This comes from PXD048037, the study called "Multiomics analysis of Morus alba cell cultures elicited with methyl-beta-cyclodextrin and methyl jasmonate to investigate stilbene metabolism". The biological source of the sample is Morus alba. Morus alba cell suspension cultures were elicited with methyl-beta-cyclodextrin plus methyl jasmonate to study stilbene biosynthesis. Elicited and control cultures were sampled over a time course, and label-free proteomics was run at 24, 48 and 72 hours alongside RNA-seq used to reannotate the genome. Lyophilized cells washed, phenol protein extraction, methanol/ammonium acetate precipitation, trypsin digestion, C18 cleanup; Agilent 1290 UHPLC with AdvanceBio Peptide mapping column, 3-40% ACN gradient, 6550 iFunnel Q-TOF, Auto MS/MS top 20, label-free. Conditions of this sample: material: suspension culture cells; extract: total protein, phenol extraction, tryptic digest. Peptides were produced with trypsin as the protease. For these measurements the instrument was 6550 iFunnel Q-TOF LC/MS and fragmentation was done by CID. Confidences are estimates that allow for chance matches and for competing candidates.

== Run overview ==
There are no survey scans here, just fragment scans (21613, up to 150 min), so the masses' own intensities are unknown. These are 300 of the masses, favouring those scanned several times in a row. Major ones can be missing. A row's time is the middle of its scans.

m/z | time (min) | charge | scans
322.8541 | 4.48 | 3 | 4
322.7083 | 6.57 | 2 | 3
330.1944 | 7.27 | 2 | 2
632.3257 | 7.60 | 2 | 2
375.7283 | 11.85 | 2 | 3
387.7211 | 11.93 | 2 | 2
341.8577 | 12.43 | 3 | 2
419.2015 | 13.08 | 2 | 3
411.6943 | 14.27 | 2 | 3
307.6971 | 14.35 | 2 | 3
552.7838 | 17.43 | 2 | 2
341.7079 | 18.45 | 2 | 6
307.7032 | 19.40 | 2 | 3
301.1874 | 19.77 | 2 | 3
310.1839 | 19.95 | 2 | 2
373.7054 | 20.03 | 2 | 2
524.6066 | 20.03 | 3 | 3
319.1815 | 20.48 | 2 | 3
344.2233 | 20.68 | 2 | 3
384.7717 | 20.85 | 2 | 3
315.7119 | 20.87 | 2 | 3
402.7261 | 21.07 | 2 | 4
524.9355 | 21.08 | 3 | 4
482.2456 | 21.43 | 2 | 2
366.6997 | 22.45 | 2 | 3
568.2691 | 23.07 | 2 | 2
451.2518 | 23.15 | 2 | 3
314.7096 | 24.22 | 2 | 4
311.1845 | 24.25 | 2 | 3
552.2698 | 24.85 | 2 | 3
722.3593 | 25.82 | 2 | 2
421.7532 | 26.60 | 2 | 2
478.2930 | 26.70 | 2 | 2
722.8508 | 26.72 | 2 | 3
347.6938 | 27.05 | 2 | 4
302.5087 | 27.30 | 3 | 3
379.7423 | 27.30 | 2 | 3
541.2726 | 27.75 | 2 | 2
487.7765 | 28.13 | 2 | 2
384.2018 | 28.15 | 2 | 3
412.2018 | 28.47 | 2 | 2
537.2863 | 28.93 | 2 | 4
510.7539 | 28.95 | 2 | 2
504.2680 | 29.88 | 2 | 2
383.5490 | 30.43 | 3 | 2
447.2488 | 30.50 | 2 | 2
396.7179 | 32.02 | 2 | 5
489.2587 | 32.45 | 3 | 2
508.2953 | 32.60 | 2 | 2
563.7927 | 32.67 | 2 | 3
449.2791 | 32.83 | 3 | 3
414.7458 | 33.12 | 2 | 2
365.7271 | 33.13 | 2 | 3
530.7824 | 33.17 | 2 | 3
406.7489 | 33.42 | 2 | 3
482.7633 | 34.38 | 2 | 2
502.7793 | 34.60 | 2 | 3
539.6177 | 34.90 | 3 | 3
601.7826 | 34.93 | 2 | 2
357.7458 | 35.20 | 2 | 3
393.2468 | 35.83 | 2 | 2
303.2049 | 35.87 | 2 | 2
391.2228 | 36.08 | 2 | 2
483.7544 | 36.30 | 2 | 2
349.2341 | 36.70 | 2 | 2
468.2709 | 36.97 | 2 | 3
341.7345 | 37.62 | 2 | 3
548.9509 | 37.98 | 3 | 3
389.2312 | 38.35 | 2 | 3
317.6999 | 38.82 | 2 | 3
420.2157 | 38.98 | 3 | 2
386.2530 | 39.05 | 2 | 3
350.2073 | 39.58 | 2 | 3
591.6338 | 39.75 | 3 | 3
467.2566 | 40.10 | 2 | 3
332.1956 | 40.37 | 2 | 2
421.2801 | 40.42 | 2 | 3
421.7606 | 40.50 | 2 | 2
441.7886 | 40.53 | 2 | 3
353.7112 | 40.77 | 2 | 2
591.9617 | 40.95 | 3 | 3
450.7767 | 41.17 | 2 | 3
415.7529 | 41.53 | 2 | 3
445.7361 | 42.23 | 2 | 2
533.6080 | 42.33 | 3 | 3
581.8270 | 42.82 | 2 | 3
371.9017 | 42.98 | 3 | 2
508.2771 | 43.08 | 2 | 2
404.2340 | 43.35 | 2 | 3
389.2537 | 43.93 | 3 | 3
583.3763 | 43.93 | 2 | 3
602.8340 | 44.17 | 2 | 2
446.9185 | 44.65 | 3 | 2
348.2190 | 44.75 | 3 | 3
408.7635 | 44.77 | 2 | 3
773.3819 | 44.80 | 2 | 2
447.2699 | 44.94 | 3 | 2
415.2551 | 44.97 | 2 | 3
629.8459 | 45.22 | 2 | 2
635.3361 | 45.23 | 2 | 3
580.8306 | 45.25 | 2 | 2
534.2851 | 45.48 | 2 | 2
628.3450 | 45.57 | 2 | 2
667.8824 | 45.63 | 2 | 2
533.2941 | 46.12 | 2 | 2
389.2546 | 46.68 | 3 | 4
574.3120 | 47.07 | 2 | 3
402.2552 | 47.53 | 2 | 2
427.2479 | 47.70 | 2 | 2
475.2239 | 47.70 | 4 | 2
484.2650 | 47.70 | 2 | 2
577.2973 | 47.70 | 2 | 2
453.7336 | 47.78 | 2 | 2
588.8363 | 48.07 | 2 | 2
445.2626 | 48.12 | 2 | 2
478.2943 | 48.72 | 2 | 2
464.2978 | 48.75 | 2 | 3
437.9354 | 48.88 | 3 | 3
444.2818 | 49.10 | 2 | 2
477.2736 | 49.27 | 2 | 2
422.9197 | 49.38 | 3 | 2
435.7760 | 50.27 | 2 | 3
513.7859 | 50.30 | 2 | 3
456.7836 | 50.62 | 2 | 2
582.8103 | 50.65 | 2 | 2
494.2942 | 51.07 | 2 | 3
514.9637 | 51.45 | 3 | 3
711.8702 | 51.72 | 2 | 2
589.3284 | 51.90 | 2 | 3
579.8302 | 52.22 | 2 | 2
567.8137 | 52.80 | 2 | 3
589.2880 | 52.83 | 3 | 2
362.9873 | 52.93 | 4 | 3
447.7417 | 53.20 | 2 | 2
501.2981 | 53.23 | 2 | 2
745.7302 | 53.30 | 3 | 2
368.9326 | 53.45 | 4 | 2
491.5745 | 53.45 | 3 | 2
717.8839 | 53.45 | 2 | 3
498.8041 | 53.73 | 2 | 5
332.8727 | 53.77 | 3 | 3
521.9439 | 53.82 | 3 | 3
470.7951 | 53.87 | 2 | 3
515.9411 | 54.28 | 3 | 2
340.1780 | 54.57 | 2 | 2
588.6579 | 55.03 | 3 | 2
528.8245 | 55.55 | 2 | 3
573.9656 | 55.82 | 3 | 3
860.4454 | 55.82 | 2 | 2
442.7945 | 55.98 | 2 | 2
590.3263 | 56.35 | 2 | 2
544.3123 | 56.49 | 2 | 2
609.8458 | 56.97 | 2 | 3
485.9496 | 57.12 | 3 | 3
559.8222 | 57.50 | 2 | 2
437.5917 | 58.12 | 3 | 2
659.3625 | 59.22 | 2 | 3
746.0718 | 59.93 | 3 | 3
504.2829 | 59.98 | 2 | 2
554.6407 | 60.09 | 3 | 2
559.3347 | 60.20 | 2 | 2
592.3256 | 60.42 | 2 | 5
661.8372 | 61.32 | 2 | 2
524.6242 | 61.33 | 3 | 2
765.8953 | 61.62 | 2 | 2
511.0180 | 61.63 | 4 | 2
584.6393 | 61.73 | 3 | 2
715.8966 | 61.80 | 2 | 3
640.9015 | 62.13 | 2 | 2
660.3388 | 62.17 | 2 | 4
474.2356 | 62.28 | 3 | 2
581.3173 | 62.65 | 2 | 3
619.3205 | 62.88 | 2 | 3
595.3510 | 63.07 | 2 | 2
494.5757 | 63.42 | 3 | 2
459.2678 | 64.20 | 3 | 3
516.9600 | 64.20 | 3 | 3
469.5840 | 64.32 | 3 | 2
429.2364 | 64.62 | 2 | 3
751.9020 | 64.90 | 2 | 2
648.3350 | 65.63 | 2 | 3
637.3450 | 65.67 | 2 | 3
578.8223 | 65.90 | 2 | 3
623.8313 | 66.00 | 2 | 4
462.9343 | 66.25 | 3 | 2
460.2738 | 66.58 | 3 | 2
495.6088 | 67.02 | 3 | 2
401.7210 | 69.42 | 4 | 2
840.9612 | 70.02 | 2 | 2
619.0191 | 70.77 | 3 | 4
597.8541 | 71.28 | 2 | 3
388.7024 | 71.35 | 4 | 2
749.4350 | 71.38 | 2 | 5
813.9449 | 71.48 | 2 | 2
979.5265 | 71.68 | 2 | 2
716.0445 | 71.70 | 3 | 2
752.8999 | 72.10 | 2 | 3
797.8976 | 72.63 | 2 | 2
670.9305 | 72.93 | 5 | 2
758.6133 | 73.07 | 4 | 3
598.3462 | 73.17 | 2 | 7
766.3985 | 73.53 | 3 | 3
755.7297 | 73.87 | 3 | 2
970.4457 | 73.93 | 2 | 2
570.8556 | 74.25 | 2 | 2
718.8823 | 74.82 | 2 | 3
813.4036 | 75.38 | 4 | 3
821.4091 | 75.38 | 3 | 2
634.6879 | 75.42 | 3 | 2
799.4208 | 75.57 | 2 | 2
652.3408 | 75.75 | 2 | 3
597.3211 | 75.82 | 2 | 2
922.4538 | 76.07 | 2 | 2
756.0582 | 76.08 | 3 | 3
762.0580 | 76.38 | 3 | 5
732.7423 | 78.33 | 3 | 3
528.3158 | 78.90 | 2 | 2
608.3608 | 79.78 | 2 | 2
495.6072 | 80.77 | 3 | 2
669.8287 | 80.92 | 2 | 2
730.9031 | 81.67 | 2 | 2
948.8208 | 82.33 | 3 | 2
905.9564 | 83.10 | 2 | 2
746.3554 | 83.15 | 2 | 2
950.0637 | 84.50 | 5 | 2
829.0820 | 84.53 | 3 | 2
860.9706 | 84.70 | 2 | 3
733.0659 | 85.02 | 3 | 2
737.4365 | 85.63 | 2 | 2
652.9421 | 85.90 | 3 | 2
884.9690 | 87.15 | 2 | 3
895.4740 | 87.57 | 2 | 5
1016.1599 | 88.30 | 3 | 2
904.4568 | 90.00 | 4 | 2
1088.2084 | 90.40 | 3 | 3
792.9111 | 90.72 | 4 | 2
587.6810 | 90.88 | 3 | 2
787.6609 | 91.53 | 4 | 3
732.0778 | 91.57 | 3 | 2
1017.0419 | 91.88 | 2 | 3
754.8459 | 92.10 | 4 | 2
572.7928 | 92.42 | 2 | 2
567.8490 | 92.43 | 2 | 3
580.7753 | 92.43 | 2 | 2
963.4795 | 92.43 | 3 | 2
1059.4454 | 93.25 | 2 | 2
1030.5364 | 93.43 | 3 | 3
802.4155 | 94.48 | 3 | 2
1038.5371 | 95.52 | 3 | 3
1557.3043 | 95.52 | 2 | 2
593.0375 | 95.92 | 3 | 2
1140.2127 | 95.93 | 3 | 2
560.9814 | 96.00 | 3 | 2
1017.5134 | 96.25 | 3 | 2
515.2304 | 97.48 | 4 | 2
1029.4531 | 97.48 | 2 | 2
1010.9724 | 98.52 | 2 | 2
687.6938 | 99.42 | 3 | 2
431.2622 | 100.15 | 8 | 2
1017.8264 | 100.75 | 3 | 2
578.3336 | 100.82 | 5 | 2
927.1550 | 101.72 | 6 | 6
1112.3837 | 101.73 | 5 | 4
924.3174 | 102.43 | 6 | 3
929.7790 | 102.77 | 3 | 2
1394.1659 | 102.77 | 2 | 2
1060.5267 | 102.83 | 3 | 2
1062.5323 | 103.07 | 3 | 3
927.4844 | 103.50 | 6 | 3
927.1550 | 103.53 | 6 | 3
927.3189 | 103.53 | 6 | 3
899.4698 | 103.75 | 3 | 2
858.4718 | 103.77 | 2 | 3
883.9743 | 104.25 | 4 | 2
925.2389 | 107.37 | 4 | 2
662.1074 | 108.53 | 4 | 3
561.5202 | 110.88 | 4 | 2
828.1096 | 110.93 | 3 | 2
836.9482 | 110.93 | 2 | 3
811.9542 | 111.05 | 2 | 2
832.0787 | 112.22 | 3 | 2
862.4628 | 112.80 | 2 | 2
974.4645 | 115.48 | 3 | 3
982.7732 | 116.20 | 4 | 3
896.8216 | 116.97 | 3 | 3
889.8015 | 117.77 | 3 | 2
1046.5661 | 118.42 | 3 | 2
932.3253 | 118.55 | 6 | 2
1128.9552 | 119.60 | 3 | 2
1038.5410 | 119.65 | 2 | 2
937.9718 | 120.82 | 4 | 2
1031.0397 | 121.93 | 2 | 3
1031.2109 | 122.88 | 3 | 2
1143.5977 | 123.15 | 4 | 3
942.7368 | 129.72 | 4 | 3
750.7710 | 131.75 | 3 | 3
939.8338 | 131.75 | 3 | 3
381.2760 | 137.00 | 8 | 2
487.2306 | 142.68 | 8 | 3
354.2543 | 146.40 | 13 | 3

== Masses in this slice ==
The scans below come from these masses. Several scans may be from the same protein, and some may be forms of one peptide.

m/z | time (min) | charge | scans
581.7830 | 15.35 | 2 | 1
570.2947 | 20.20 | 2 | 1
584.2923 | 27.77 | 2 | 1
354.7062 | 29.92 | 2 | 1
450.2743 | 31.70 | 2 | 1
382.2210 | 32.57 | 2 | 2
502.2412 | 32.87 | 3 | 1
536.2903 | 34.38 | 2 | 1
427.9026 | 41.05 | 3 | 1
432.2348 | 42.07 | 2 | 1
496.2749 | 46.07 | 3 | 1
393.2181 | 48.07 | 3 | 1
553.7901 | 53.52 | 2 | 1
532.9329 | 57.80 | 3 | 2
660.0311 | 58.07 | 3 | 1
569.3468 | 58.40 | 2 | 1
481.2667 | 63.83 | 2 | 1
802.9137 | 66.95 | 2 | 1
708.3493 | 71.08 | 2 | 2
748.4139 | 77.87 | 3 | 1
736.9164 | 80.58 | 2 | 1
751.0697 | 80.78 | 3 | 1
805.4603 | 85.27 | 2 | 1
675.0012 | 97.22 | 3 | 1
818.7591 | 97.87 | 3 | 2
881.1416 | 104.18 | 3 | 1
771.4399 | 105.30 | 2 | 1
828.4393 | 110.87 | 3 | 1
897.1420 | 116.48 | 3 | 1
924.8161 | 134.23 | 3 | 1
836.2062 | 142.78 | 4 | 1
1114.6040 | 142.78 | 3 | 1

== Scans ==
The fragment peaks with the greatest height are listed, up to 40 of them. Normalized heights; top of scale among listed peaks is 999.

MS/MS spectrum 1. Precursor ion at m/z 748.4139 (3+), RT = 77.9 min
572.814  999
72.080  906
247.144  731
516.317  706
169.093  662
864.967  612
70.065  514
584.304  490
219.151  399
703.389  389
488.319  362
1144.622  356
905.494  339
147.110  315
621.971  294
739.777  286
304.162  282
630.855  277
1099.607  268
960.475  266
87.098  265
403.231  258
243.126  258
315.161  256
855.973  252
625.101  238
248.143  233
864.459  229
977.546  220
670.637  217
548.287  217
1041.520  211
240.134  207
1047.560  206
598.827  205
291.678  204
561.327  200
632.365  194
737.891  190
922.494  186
Peptide: VFVGLPTTGGVAPAATTAATELAK
Reliability: 0.90
Competing matches: nothing close
Source protein: Phosphate carrier protein (L484_008699, W9R8T3, Morus notabilis)
Assigned peaks: 70.07 imm. P; 72.08 imm. V; 147.11 y(1); 219.15 a(2); 240.13 int(APA); 247.14 b(2); 403.23 b(4); 488.32 a(5); 516.32 b(5); 561.33 y(5); 572.81 y(12)^2+; 632.37 y(6); 703.39 y(7); 864.46 y(19)^2+; 905.49 y(9); 1047.56 y(11); 1099.61 b(12); 1144.62 y(12)

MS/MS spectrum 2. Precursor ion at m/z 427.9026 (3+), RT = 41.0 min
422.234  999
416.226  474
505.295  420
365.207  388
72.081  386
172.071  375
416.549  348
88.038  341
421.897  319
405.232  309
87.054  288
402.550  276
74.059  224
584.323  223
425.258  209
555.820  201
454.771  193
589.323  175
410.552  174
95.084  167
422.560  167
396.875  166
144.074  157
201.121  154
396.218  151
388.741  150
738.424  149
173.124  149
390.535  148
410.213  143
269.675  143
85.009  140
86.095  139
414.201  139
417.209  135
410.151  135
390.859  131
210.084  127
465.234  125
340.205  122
Peptide: NGTTVAAELIHR
Reliability: 0.99
Competing matches: nothing close
Source protein: Mitochondrial outer membrane protein porin 4 (L484_001184, W9T279, Morus notabilis)
Assigned peaks: 72.08 imm. V; 74.06 imm. T; 86.10 imm. L/I; 87.05 a(1); 144.07 a(2); 172.07 b(2); 201.12 int(TV); 269.68 y(4)^2+; 405.23 y(7)^2+; 421.90 precursor-H2O^3+; 422.23 precursor-NH3^3+; 425.26 y(3); 454.77 y(8)^2+; 505.30 y(9)^2+; 555.82 y(10)^2+; 584.32 y(11)^2+; 738.42 y(6)

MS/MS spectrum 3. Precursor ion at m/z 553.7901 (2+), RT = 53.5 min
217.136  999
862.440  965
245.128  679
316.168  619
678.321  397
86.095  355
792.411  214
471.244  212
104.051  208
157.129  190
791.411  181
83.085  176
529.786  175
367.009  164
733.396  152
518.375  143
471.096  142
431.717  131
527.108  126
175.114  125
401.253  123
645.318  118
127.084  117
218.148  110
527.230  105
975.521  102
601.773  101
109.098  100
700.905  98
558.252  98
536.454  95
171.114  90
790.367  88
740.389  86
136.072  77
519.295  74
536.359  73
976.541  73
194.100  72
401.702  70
Peptide: MIAIC(+57.02)TELR
Reliability: 0.99
Competing matches: nothing close
Source protein: 3-phosphoshikimate 1-carboxyvinyltransferase (L484_025581, W9RXC5, Morus notabilis)
Assigned peaks: 86.10 imm. L/I; 104.05 imm. M; 217.14 a(2); 245.13 b(2); 316.17 b(3); 678.32 y(5); 791.41 y(6); 862.44 y(7); 975.52 y(8)

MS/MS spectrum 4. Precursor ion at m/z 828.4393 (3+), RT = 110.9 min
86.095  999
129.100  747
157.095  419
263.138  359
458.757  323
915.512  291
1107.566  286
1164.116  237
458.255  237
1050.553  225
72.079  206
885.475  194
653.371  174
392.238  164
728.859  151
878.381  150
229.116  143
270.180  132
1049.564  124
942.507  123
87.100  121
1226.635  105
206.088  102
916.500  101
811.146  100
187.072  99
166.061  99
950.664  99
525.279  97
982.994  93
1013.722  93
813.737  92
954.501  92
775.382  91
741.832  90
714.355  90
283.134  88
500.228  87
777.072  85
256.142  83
Peptide: no confident match

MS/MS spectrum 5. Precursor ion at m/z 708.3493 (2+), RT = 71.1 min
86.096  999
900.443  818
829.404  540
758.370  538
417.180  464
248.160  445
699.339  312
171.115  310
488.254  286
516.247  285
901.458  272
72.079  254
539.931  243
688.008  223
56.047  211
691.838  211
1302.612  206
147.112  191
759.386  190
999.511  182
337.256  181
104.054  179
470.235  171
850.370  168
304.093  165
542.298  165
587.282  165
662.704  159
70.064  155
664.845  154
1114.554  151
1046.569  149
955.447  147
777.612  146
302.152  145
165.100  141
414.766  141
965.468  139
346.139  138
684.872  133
Peptide: IGMDVAASEFFTK
Reliability: 0.99
Competing matches: nothing close
Source protein: phosphopyruvate hydratase (L484_004312, W9SEQ1, Morus notabilis)
Assigned peaks: 72.08 imm. V; 86.10 imm. L/I; 104.05 imm. M; 147.11 y(1); 171.12 b(2); 248.16 y(2); 302.15 b(3); 304.09 int(GMD); 417.18 b(4); 488.25 a(5); 516.25 b(5); 542.30 y(4); 587.28 b(6); 699.34 precursor-H2O^2+; 758.37 y(6); 829.40 y(7); 900.44 y(8); 999.51 y(9); 1114.55 y(10); 1302.61 y(12)

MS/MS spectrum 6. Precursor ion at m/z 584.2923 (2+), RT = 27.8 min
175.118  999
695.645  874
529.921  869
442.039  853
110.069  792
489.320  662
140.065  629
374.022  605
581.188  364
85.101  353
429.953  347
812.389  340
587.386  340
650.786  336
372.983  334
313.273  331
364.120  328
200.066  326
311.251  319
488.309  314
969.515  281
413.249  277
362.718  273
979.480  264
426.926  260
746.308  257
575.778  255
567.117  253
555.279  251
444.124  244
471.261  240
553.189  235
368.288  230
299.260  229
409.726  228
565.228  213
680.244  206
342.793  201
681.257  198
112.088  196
Peptide: unknown

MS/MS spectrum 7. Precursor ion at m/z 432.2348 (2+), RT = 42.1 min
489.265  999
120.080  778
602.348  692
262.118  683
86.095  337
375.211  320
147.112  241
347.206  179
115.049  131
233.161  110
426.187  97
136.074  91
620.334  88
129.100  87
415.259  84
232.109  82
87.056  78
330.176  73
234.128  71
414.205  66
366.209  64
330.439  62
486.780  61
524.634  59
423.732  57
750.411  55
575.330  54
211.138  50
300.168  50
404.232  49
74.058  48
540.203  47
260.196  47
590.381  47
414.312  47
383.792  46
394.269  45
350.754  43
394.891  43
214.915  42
Peptide: GGFLGDGIK
Reliability: 0.99
Competing matches: nothing close
Source protein: Glutathione peroxidase (L484_024694, W9RT74, Morus notabilis)
Assigned peaks: 86.10 imm. L/I; 87.06 a(2); 115.05 b(2); 120.08 imm. F; 129.10 y(1)-H2O; 147.11 y(1); 260.20 y(2); 262.12 b(3); 366.21 y(7)-H2O^2+; 375.21 y(7)^2+; 489.27 y(5); 602.35 y(6)

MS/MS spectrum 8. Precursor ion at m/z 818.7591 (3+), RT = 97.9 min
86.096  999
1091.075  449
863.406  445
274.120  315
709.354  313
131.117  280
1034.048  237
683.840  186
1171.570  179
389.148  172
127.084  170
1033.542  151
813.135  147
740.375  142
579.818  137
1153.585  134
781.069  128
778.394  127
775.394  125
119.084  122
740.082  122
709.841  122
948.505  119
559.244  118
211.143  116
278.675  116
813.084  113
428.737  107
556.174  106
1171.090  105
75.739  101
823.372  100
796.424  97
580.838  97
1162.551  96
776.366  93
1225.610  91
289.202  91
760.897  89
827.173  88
Peptide: IC(+57.02)DGILNLLESHLIPSASSAESK
Reliability: 0.90
Competing matches: nothing close
Source protein: 14-3-3 protein 4 (L484_008661, W9RXJ7, Morus notabilis)
Assigned peaks: 86.10 imm. L/I; 211.14 int(IP); 274.12 b(2); 389.15 b(3); 559.24 b(5); 778.39 y(15)^2+; 796.42 b(14)^2+; 813.08 precursor-NH3^3+; 863.41 y(9); 948.51 y(18)^2+; 1033.54 y(20)^2+; 1034.05 y(20)^2+ M+1; 1091.08 y(21)^2+; 1162.55 y(22)-NH3^2+; 1171.09 y(22)^2+

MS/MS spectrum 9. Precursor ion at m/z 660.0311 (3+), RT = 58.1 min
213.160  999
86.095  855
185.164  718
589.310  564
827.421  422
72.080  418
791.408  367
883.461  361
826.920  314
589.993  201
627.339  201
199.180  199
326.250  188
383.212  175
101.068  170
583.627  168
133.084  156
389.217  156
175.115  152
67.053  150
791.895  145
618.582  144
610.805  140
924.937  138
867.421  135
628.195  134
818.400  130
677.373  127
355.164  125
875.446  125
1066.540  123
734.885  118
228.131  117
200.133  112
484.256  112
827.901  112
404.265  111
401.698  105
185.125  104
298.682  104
Peptide: VLIANNTSVVQDEVLAHR
Reliability: 0.90
Competing matches: nothing close
Source protein: DNA-directed RNA polymerases I and III subunit RPAC1 (L484_023715, W9QYH6, Morus notabilis)
Assigned peaks: 72.08 imm. V; 86.10 imm. L/I; 185.16 a(2); 213.16 b(2); 326.25 b(3); 383.21 y(3); 484.26 y(8)^2+; 589.31 y(16)^3+; 677.37 y(12)^2+; 791.41 y(14)^2+; 818.40 y(15)-NH3^2+; 826.92 y(15)^2+; 827.42 y(15)^2+ M+1; 883.46 y(16)^2+

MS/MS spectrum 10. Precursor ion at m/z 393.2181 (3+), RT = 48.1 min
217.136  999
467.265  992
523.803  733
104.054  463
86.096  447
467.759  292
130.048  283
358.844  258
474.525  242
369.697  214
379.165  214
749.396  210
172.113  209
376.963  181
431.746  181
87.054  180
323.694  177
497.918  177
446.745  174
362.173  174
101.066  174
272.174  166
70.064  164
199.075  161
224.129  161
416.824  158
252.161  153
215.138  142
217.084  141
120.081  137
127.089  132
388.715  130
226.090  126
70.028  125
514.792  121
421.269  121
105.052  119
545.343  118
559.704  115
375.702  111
Peptide: MIAICTELRK
Reliability: 0.98
Competing matches: nothing close
Source protein: 3-phosphoshikimate 1-carboxyvinyltransferase (L484_025581, W9RXC5, Morus notabilis)
Assigned peaks: 86.10 imm. L/I; 104.05 imm. M; 217.14 a(2); 323.69 y(5)^2+; 431.75 y(7)^2+; 467.27 y(8)^2+; 514.79 y(9)-H2O^2+; 523.80 y(9)^2+; 545.34 y(4); 749.40 y(6)

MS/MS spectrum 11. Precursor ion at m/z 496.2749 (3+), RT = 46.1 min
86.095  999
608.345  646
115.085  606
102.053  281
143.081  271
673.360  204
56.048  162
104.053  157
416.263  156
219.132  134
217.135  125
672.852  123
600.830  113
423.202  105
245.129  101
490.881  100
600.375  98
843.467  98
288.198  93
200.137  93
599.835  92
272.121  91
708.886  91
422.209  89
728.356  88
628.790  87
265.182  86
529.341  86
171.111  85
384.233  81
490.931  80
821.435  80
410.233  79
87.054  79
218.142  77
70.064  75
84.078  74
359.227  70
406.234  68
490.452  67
Peptide: AAEPFKNEALQLR
Reliability: 0.99
Competing matches: nothing close
Source protein: Protein FLX-like 3 (L484_004540, W9SJA0, Morus notabilis)
Assigned peaks: 70.06 imm. P; 86.10 imm. L/I; 87.05 imm. N; 102.05 imm. E; 115.09 a(2); 143.08 b(2); 245.13 int(PF); 265.18 y(4)^2+; 272.12 b(3); 288.20 y(2); 416.26 y(3); 529.34 y(4); 599.84 y(10)-NH3^2+; 600.38 y(5); 608.35 y(10)^2+; 843.47 y(7)

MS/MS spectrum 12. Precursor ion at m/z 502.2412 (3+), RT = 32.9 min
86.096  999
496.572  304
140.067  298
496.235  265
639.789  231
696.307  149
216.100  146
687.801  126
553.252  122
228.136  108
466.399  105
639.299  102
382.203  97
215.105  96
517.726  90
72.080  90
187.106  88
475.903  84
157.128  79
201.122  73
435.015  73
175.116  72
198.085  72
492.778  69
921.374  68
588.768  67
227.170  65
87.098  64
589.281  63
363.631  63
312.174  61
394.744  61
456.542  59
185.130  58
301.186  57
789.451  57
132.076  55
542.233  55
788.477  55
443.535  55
Peptide: LNTAAIDTYDDHR
Reliability: 0.99
Competing matches: nothing close
Source protein: 3-phosphoshikimate 1-carboxyvinyltransferase (L484_025581, W9RXC5, Morus notabilis)
Assigned peaks: 86.10 imm. L/I; 87.10 imm. L/I M+1; 175.12 y(1); 185.13 int(AI); 216.10 int(NT); 228.14 b(2); 301.19 a(3); 312.17 y(2); 382.20 b(4)-H2O; 496.24 precursor-H2O^3+; 496.57 precursor-NH3^3+; 517.73 y(8)^2+; 542.23 y(4); 553.25 y(9)^2+; 588.77 y(10)^2+; 639.30 y(11)^2+; 687.80 y(12)-NH3^2+; 696.31 y(12)^2+; 921.37 y(7)

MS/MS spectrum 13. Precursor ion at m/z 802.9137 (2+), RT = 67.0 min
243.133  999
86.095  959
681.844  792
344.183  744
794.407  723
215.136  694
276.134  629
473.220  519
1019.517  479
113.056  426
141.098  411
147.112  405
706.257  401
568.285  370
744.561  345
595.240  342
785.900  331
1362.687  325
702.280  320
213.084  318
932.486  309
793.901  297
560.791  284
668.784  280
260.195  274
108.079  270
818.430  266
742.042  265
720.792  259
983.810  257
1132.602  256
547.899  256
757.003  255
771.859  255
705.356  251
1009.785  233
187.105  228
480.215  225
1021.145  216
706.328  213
Peptide: IETELSNIC(+57.02)DGILK
Reliability: 0.99
Competing matches: nothing close
Source protein: a variant or close relative of 14-3-3 protein 4 (L484_008661, W9RXJ7, Morus notabilis)
Assigned peaks: 86.10 imm. L/I; 147.11 y(1); 215.14 a(2); 243.13 b(2); 260.20 y(2); 344.18 b(3); 473.22 b(4); 568.29 b(5)-H2O; 681.84 y(12)^2+; 705.36 y(6); 793.90 precursor-H2O^2+; 794.41 precursor-NH3^2+; 818.43 y(7); 932.49 y(8); 1019.52 y(9); 1132.60 y(10); 1362.69 y(12)

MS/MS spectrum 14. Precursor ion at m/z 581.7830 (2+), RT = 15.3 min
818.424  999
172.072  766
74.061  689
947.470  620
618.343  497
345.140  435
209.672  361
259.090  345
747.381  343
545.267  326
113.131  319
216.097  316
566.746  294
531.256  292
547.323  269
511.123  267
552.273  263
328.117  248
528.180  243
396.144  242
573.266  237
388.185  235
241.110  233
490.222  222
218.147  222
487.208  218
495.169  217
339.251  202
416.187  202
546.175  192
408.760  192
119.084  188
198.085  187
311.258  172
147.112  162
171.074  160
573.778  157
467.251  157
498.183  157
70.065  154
Peptide: TNEAEAVETAK
Reliability: 0.99
Competing matches: nothing close
Source protein: E2 ubiquitin-conjugating enzyme (L484_004811, W9RHZ4, Morus notabilis)
Assigned peaks: 74.06 a(1); 147.11 y(1); 198.09 b(2)-H2O; 216.10 b(2); 218.15 y(2); 328.12 b(3)-NH3; 345.14 b(3); 531.26 y(10)^2+; 573.27 precursor-NH3^2+; 618.34 y(6); 747.38 y(7); 818.42 y(8); 947.47 y(9)

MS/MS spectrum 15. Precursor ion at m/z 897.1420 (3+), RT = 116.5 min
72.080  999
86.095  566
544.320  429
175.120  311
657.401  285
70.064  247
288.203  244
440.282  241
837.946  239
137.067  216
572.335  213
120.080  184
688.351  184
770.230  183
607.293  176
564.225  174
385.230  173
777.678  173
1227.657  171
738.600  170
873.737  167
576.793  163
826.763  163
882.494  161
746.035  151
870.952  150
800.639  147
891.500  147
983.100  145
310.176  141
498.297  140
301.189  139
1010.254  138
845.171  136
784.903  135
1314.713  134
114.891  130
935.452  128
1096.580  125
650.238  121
Peptide: YCVQLSQIQAQISALEEQLQQIR
Reliability: 0.85
Competing matches: nothing close
Source protein: Keratin, type I cytoskeletal 10 (KRT10, P13645, Homo sapiens) (or a close relative), a common contaminant
Assigned peaks: 72.08 imm. V; 86.10 imm. L/I; 175.12 y(1); 288.20 y(2); 544.32 y(4); 607.29 b(5); 657.40 y(5); 935.45 b(8); 1227.66 y(10); 1314.71 y(11)

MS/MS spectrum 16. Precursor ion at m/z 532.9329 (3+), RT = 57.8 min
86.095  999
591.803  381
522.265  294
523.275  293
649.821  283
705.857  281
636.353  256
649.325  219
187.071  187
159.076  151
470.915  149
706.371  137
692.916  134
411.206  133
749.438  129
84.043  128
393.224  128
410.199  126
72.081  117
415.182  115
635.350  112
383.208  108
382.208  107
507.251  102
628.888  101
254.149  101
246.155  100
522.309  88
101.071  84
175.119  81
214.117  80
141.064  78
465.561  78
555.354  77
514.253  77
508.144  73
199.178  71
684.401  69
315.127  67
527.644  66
Peptide: ADIDGLQQELMHAR
Reliability: 0.99
Competing matches: nothing close
Source protein: Protein FLX-like 3 (L484_004540, W9SJA0, Morus notabilis)
Assigned peaks: 84.04 imm. E-H2O; 86.10 imm. L/I; 101.07 imm. Q; 159.08 a(2); 175.12 y(1); 187.07 b(2); 246.16 y(2); 383.21 y(3); 415.18 b(4); 514.25 y(4); 591.80 y(10)^2+; 649.33 y(11)^2+; 649.82 y(11)^2+ M+1; 705.86 y(12)^2+
Likely interfering peptide: ENALLEFAR/2 at m/z 531.78, with 315.13 b(3); 393.22 y(3); 522.27 y(4); 635.35 y(5)

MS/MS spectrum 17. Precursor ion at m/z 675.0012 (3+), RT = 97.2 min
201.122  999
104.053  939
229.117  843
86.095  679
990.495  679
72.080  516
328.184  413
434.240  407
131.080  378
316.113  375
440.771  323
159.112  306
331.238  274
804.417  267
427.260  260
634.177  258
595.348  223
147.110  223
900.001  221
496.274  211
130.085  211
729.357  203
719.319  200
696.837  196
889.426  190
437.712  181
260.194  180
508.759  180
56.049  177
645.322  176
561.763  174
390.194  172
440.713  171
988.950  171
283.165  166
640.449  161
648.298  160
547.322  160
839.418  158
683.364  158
Peptide: DLVVSVMSAMGEEQICALK
Reliability: 0.99
Competing matches: nothing close
Source protein: Eukaryotic translation initiation factor 5A (L484_015229, W9S2P4, Morus notabilis)
Assigned peaks: 72.08 imm. V; 86.10 imm. L/I; 104.05 imm. M; 130.09 y(1)-NH3; 147.11 y(1); 201.12 a(2); 229.12 b(2); 260.19 y(2); 316.11 int(GEE); 328.18 b(3); 331.24 y(3); 427.26 b(4); 434.24 y(4); 496.27 b(5)-H2O; 547.32 y(5); 595.35 b(6)-H2O; 804.42 y(7); 839.42 y(16)-H2O^2+; 889.43 y(17)-NH3^2+; 990.50 y(9)

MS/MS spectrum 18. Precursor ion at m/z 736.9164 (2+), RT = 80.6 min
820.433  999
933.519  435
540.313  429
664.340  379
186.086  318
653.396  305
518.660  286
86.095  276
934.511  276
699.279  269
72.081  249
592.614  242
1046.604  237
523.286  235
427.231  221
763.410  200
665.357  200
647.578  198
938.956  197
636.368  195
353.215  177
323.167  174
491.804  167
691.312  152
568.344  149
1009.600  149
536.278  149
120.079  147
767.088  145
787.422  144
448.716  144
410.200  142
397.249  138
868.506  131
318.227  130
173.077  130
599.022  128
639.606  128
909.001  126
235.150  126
Peptide: LGANAILGVSLSVCR
Reliability: 0.90
Competing matches: nothing close
Source protein: phosphopyruvate hydratase (L484_004312, W9SEQ1, Morus notabilis)
Assigned peaks: 72.08 imm. V; 86.10 imm. L/I; 186.09 int(AN); 410.20 b(5)-NH3; 427.23 b(5); 523.29 b(6)-NH3; 540.31 b(6); 636.37 b(7)-NH3; 653.40 b(7); 664.34 y(6); 763.41 y(7); 820.43 y(8); 933.52 y(9); 1009.60 b(11); 1046.60 y(10)

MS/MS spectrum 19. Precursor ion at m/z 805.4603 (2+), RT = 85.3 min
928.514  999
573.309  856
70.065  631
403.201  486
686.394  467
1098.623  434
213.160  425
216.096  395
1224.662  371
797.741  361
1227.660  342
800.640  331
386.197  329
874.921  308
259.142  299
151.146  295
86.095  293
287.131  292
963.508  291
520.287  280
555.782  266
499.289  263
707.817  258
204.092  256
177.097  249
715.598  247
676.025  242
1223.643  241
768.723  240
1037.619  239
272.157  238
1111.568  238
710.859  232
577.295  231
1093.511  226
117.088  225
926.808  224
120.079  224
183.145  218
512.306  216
Peptide: VLGIEGIELIGINNR
Reliability: 0.90
Competing matches: nothing close
Source protein: indole-3-glycerol-phosphate synthase (L484_004864, W9QFM4, Morus notabilis)
Assigned peaks: 86.10 imm. L/I; 213.16 b(2); 403.20 y(3); 512.31 b(5); 573.31 y(5); 686.39 y(6); 928.51 y(8); 1037.62 b(10); 1098.62 y(10); 1227.66 y(11)

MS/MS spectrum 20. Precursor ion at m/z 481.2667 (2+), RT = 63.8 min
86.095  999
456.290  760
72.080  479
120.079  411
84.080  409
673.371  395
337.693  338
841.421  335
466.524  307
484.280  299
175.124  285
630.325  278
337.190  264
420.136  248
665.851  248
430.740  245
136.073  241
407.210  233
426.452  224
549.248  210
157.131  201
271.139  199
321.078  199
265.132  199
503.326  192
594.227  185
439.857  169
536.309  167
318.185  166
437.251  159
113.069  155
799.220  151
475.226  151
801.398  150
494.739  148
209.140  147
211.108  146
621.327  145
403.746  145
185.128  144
Peptide: no confident match

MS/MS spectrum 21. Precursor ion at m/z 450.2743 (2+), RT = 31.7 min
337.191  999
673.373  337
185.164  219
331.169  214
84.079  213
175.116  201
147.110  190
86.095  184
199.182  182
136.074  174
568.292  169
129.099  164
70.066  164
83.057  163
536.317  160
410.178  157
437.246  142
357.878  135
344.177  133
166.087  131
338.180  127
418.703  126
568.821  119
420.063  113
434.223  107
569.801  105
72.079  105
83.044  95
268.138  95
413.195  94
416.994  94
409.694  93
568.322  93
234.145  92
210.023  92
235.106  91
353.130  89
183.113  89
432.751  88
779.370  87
Peptide: LLHVVYR
Reliability: 0.90
Competing matches: nothing close
Source protein: Lactoylglutathione lyase (L484_003661, W9RWM6, Morus notabilis)
Assigned peaks: 72.08 imm. V; 86.10 imm. L/I; 136.07 imm. Y; 175.12 y(1); 199.18 a(2); 337.19 y(5)^2+; 338.18 y(2); 437.25 y(3); 536.32 y(4); 673.37 y(5)

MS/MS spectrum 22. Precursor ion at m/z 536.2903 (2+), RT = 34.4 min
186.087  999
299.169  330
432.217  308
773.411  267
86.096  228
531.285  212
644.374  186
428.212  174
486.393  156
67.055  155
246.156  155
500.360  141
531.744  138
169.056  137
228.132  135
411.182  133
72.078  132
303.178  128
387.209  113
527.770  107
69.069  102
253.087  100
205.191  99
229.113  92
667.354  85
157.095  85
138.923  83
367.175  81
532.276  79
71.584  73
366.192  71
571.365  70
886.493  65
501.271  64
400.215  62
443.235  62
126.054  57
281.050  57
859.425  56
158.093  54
Peptide: ANIELVEQR
Reliability: 0.90
Competing matches: nothing close
Source protein: Protein FLX-like 3 (L484_004540, W9SJA0, Morus notabilis)
Assigned peaks: 72.08 imm. V; 86.10 imm. L/I; 158.09 a(2); 186.09 b(2); 228.13 int(NI); 299.17 b(3); 303.18 y(2); 387.21 y(6)^2+; 400.22 a(4); 411.18 b(4)-NH3; 428.21 b(4); 432.22 y(3); 531.29 y(4); 644.37 y(5); 773.41 y(6); 886.49 y(7)

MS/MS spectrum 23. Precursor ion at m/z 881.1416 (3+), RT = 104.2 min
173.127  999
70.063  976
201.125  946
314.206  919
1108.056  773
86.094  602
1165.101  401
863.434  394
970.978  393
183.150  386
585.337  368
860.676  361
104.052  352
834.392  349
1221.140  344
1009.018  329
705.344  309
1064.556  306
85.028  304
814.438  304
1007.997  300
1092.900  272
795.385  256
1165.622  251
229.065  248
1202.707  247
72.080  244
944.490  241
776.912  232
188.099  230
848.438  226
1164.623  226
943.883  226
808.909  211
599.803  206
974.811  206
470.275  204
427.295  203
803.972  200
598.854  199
Peptide: no confident match

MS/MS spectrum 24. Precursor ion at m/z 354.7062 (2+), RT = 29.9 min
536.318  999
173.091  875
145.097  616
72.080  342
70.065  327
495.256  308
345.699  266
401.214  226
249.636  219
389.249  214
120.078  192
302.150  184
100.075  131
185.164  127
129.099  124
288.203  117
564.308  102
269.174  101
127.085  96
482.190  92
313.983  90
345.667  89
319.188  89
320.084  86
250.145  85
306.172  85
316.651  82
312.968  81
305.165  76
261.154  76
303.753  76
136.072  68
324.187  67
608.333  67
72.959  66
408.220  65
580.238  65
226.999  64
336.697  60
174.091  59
Peptide: VLSFGGK isolated at M+1
Reliability: 0.65
Competing matches: nothing close
Source protein: D-lactate dehydrogenase (cytochrome) (L484_012416, W9S121, Morus notabilis), if the peptide is right
Assigned peaks: 72.08 imm. V; 120.08 imm. F; 185.16 a(2); 261.15 y(3); 345.70 precursor-NH3^2+; 408.22 y(4); 495.26 y(5); 608.33 y(6)

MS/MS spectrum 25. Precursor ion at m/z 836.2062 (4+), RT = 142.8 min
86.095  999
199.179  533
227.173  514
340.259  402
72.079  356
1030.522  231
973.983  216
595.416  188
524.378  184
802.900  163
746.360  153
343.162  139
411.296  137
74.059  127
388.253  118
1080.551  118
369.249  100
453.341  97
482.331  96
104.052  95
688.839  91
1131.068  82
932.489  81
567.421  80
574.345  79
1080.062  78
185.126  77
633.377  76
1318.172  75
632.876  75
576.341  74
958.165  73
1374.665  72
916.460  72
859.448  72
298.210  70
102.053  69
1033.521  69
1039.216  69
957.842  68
Peptide: ILLLAALSEGTTVLDNLLDSEDIHYMLGALK
Reliability: 0.99
Competing matches: nothing close
Source protein: 3-phosphoshikimate 1-carboxyvinyltransferase (L484_025581, W9RXC5, Morus notabilis)
Assigned peaks: 72.08 imm. V; 74.06 y(1)^2+; 86.10 imm. L/I; 102.05 imm. E; 104.05 imm. M; 185.13 int(LA); 199.18 a(2); 227.17 b(2); 298.21 int(LLA); 340.26 b(3); 343.16 int(LDN); 369.25 int(LLAA); 388.25 y(4); 411.30 int(LLLA); 453.34 b(4); 524.38 b(5); 567.42 a(6); 595.42 b(6); 688.84 y(12)^2+; 746.36 y(13)^2+; 802.90 y(14)^2+; 859.45 y(15)^2+; 916.46 y(16)^2+; 932.49 y(8); 973.98 y(17)^2+; 1030.52 y(18)^2+; 1039.22 y(29)^3+; 1080.06 y(19)^2+

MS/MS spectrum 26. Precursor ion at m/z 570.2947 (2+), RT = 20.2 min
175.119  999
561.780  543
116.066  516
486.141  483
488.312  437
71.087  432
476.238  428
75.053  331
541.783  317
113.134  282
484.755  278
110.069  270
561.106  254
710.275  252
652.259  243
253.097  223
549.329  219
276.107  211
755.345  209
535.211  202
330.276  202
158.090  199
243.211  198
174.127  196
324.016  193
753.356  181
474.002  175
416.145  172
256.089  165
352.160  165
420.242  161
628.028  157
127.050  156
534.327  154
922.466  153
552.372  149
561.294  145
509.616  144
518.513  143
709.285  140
Peptide: GNEDHVTVIR
Reliability: 0.95
Competing matches: nothing close
Source protein: a variant or close relative of 14-3-3 protein 4 (L484_008661, W9RXJ7, Morus notabilis)
Assigned peaks: 110.07 imm. H; 158.09 y(1)-NH3; 175.12 y(1); 352.16 int(DHV); 416.15 b(4); 420.24 y(7)^2+; 484.76 y(8)^2+; 488.31 y(4); 541.78 y(9)^2+; 561.29 precursor-H2O^2+; 561.78 precursor-NH3^2+; 652.26 b(6)

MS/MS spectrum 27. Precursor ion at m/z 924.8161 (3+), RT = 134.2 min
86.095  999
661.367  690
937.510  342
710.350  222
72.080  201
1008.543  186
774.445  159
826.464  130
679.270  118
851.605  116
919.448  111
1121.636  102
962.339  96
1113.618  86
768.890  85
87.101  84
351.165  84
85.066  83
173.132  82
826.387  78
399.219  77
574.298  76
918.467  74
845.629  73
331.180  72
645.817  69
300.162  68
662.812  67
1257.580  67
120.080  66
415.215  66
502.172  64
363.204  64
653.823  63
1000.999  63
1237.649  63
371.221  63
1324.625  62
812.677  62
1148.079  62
Peptide: FDDGPFFLGQLSLVDIAYIPFIER
Reliability: 0.90
Competing matches: nothing close
Source protein: glutathione transferase (L484_005714, W9QWL1, Morus notabilis)
Assigned peaks: 72.08 imm. V; 86.10 imm. L/I; 120.08 imm. F; 415.22 int(SLVD); 661.37 y(5); 679.27 b(6); 774.45 y(6); 937.51 y(7); 1008.54 y(8); 1121.64 y(9); 1324.63 b(12)

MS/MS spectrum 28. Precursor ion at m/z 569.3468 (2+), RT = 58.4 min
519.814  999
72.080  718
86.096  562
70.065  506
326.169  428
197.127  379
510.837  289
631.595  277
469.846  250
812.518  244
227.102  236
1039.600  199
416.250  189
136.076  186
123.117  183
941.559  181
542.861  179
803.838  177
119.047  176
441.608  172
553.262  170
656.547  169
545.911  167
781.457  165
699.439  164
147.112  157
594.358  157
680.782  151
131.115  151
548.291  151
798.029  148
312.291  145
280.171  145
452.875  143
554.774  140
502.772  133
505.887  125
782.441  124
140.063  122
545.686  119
Peptide: VPEITLQPIK
Reliability: 0.99
Competing matches: nothing close
Source protein: 3-phosphoshikimate 1-carboxyvinyltransferase (L484_025581, W9RXC5, Morus notabilis)
Assigned peaks: 70.07 imm. P; 72.08 imm. V; 86.10 imm. L/I; 147.11 y(1); 197.13 b(2); 227.10 int(PE); 326.17 b(3); 519.81 y(9)^2+; 699.44 y(6); 781.46 b(7); 812.52 y(7); 941.56 y(8)

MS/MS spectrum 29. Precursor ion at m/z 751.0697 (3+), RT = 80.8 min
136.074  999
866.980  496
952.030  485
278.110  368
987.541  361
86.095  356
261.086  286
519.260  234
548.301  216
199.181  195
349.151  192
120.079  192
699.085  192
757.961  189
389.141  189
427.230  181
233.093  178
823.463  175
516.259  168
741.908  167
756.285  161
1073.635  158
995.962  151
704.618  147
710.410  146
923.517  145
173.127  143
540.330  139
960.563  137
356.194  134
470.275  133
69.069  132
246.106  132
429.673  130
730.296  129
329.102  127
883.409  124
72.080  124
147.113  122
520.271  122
Peptide: YNAGISLNKPDFSAALLLTDK
Reliability: 0.90
Competing matches: nothing close
Source protein: Mitochondrial outer membrane protein porin 4 (L484_001184, W9T279, Morus notabilis)
Assigned peaks: 86.10 imm. L/I; 120.08 imm. F; 136.07 imm. Y; 147.11 y(1); 261.09 b(2)-NH3; 278.11 b(2); 349.15 b(3); 356.19 int(NAGI); 389.14 b(4)-NH3; 519.26 b(5); 823.46 y(15)^2+; 866.98 y(16)^2+; 923.52 y(17)^2+; 952.03 y(18)^2+; 987.54 y(19)^2+

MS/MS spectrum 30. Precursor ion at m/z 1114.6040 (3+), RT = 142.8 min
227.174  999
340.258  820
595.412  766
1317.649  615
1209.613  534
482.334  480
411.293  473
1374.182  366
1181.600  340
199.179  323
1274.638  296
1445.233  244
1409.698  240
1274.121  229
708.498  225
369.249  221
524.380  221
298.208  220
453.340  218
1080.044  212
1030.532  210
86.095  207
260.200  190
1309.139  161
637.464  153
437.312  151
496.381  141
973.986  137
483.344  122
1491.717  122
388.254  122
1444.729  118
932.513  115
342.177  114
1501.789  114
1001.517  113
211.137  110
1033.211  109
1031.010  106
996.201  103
Same neutral mass as scan 25, at another charge and at about the same time. Shared peaks include that scan's b(3), b(4), b(5), b(6), y(4), y(17)^2+, y(18)^2+ and y(19)^2+.
Peptide: ILLLAALSEGTTVLDNLLDSEDIHYMLGALK
Reliability: 0.99
Competing matches: nothing close
Source protein: 3-phosphoshikimate 1-carboxyvinyltransferase (L484_025581, W9RXC5, Morus notabilis)
Assigned peaks: 86.10 imm. L/I; 199.18 a(2); 227.17 b(2); 260.20 y(2); 340.26 b(3); 369.25 int(LLAA); 388.25 y(4); 411.29 int(LLLA); 453.34 b(4); 496.38 a(5); 524.38 b(5); 595.41 b(6); 708.50 b(7); 932.51 y(8); 973.99 y(17)^2+; 1001.52 y(28)^3+; 1030.53 y(18)^2+; 1080.04 y(19)^2+; 1209.61 y(22)^2+; 1274.12 y(23)^2+; 1309.14 y(24)-NH3^2+; 1317.65 y(24)^2+; 1374.18 y(25)^2+; 1409.70 y(26)^2+; 1445.23 y(27)^2+; 1491.72 y(13); 1501.79 y(28)^2+

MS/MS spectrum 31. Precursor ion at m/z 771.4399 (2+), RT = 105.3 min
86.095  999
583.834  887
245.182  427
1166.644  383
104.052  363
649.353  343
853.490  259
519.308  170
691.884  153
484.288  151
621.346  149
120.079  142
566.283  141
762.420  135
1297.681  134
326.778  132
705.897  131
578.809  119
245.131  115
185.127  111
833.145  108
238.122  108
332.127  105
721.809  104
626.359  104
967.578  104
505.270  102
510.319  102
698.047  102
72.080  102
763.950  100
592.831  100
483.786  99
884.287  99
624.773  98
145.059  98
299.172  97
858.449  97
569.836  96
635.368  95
Peptide: KGAALNAVQIAEMLL
Reliability: 0.99
Competing matches: nothing close
Source protein: aspartate-semialdehyde dehydrogenase (L484_005522, W9R0S2, Morus notabilis)
Assigned peaks: 72.08 imm. V; 86.10 imm. L/I; 104.05 imm. M; 185.13 int(AL); 245.13 int(ML); 245.18 y(2); 299.17 int(ALN); 332.13 int(AEM); 483.79 b(10)^2+; 505.27 y(4); 519.31 b(11)^2+; 583.83 b(12)^2+; 626.36 b(7); 649.35 b(13)^2+; 705.90 b(14)^2+; 762.42 precursor-H2O^2+; 853.49 b(9); 1166.64 b(12); 1297.68 b(13)

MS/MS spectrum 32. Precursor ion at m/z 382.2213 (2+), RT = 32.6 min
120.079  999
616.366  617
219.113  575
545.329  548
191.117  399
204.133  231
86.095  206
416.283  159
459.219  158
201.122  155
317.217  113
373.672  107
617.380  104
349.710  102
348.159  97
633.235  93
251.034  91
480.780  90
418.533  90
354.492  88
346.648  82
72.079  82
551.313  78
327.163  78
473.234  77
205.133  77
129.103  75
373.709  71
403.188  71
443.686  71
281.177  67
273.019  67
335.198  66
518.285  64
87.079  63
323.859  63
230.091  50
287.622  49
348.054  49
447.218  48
Peptide: FAEVLGK
Reliability: 0.98
Competing matches: nothing close
Source protein: 3-phosphoshikimate 1-carboxyvinyltransferase (L484_025581, W9RXC5, Morus notabilis)
Assigned peaks: 72.08 imm. V; 86.10 imm. L/I; 120.08 imm. F; 129.10 y(1)-H2O; 191.12 a(2); 204.13 y(2); 219.11 b(2); 317.22 y(3); 348.16 b(3); 373.71 precursor-NH3^2+; 416.28 y(4); 447.22 b(4); 545.33 y(5); 616.37 y(6)

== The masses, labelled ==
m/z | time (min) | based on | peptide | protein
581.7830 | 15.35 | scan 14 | TNEAEAVETAK | E2 ubiquitin-conjugating enzyme (W9RHZ4)
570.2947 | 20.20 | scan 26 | GNEDHVTVIR | a variant or close relative of 14-3-3 protein 4 (W9RXJ7)
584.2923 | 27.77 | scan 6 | unlabelled | -
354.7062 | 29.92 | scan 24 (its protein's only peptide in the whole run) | VLSFGGK isolated at M+1 (uncertain) | D-lactate dehydrogenase (cytochrome) (W9S121), if the peptide is right (rests on one peptide)
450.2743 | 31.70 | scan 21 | LLHVVYR | Lactoylglutathione lyase (W9RWM6)
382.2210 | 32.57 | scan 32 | FAEVLGK | 3-phosphoshikimate 1-carboxyvinyltransferase (W9RXC5)
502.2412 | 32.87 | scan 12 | LNTAAIDTYDDHR | 3-phosphoshikimate 1-carboxyvinyltransferase (W9RXC5)
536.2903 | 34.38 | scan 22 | ANIELVEQR | Protein FLX-like 3 (W9SJA0)
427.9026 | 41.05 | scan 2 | NGTTVAAELIHR | Mitochondrial outer membrane protein porin 4 (W9T279)
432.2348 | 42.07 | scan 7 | GGFLGDGIK | Glutathione peroxidase (W9RT74)
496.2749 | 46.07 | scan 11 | AAEPFKNEALQLR | Protein FLX-like 3 (W9SJA0)
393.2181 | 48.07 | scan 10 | MIAICTELRK | 3-phosphoshikimate 1-carboxyvinyltransferase (W9RXC5)
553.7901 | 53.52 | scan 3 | MIAIC(+57.02)TELR | 3-phosphoshikimate 1-carboxyvinyltransferase (W9RXC5)
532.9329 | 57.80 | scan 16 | ADIDGLQQELMHAR | Protein FLX-like 3 (W9SJA0)
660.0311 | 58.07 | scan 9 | VLIANNTSVVQDEVLAHR | DNA-directed RNA polymerases I and III subunit RPAC1 (W9QYH6)
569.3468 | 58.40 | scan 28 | VPEITLQPIK | 3-phosphoshikimate 1-carboxyvinyltransferase (W9RXC5)
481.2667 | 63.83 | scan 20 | unlabelled | -
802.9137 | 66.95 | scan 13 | IETELSNIC(+57.02)DGILK | a variant or close relative of 14-3-3 protein 4 (W9RXJ7)
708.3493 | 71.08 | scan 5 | IGMDVAASEFFTK | phosphopyruvate hydratase (W9SEQ1)
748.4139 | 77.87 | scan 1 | VFVGLPTTGGVAPAATTAATELAK | Phosphate carrier protein (W9R8T3)
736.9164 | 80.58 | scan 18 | LGANAILGVSLSVCR | phosphopyruvate hydratase (W9SEQ1)
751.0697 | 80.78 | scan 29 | YNAGISLNKPDFSAALLLTDK | Mitochondrial outer membrane protein porin 4 (W9T279)
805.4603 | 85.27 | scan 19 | VLGIEGIELIGINNR | indole-3-glycerol-phosphate synthase (W9QFM4)
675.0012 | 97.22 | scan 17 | DLVVSVMSAMGEEQICALK | Eukaryotic translation initiation factor 5A (W9S2P4)
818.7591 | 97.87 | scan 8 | IC(+57.02)DGILNLLESHLIPSASSAESK | 14-3-3 protein 4 (W9RXJ7)
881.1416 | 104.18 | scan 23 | unlabelled | -
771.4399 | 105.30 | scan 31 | KGAALNAVQIAEMLL | aspartate-semialdehyde dehydrogenase (W9R0S2)
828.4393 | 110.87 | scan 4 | unlabelled | -
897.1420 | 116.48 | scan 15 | YCVQLSQIQAQISALEEQLQQIR | KRT10 of Homo sapiens (or a close relative), a contaminant
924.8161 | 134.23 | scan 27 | FDDGPFFLGQLSLVDIAYIPFIER | glutathione transferase (W9QWL1)
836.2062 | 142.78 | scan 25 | ILLLAALSEGTTVLDNLLDSEDIHYMLGALK | 3-phosphoshikimate 1-carboxyvinyltransferase (W9RXC5)
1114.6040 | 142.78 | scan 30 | ILLLAALSEGTTVLDNLLDSEDIHYMLGALK | 3-phosphoshikimate 1-carboxyvinyltransferase (W9RXC5)

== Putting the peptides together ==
- Scans 2 and 29: 2 peptides of Mitochondrial outer membrane protein porin 4 (L484_001184, W9T279, Morus notabilis). These scans cover residues 230-250 and 266-277 of its 348 residues.
- Scans 3, 10, 12, 25, 28, 30 and 32: 6 peptides of 3-phosphoshikimate 1-carboxyvinyltransferase (L484_025581, W9RXC5, Morus notabilis). These scans cover residues 83-92, 110-140, 367-373, 444-453 and 473-485 of its 525 residues.
- Scans 5 and 18: 2 peptides of phosphopyruvate hydratase (L484_004312, W9SEQ1, Morus notabilis). These scans cover residues 167-181 and 303-315 of its 538 residues.
- Scans 8, 13 and 26: 3 peptides of 14-3-3 protein 4 (L484_008661, W9RXJ7, Morus notabilis) or of its close relatives.
- Scans 11, 16 and 22: 3 peptides of Protein FLX-like 3 (L484_004540, W9SJA0, Morus notabilis). These scans cover residues 114-126, 165-178 and 187-195 of its 280 residues.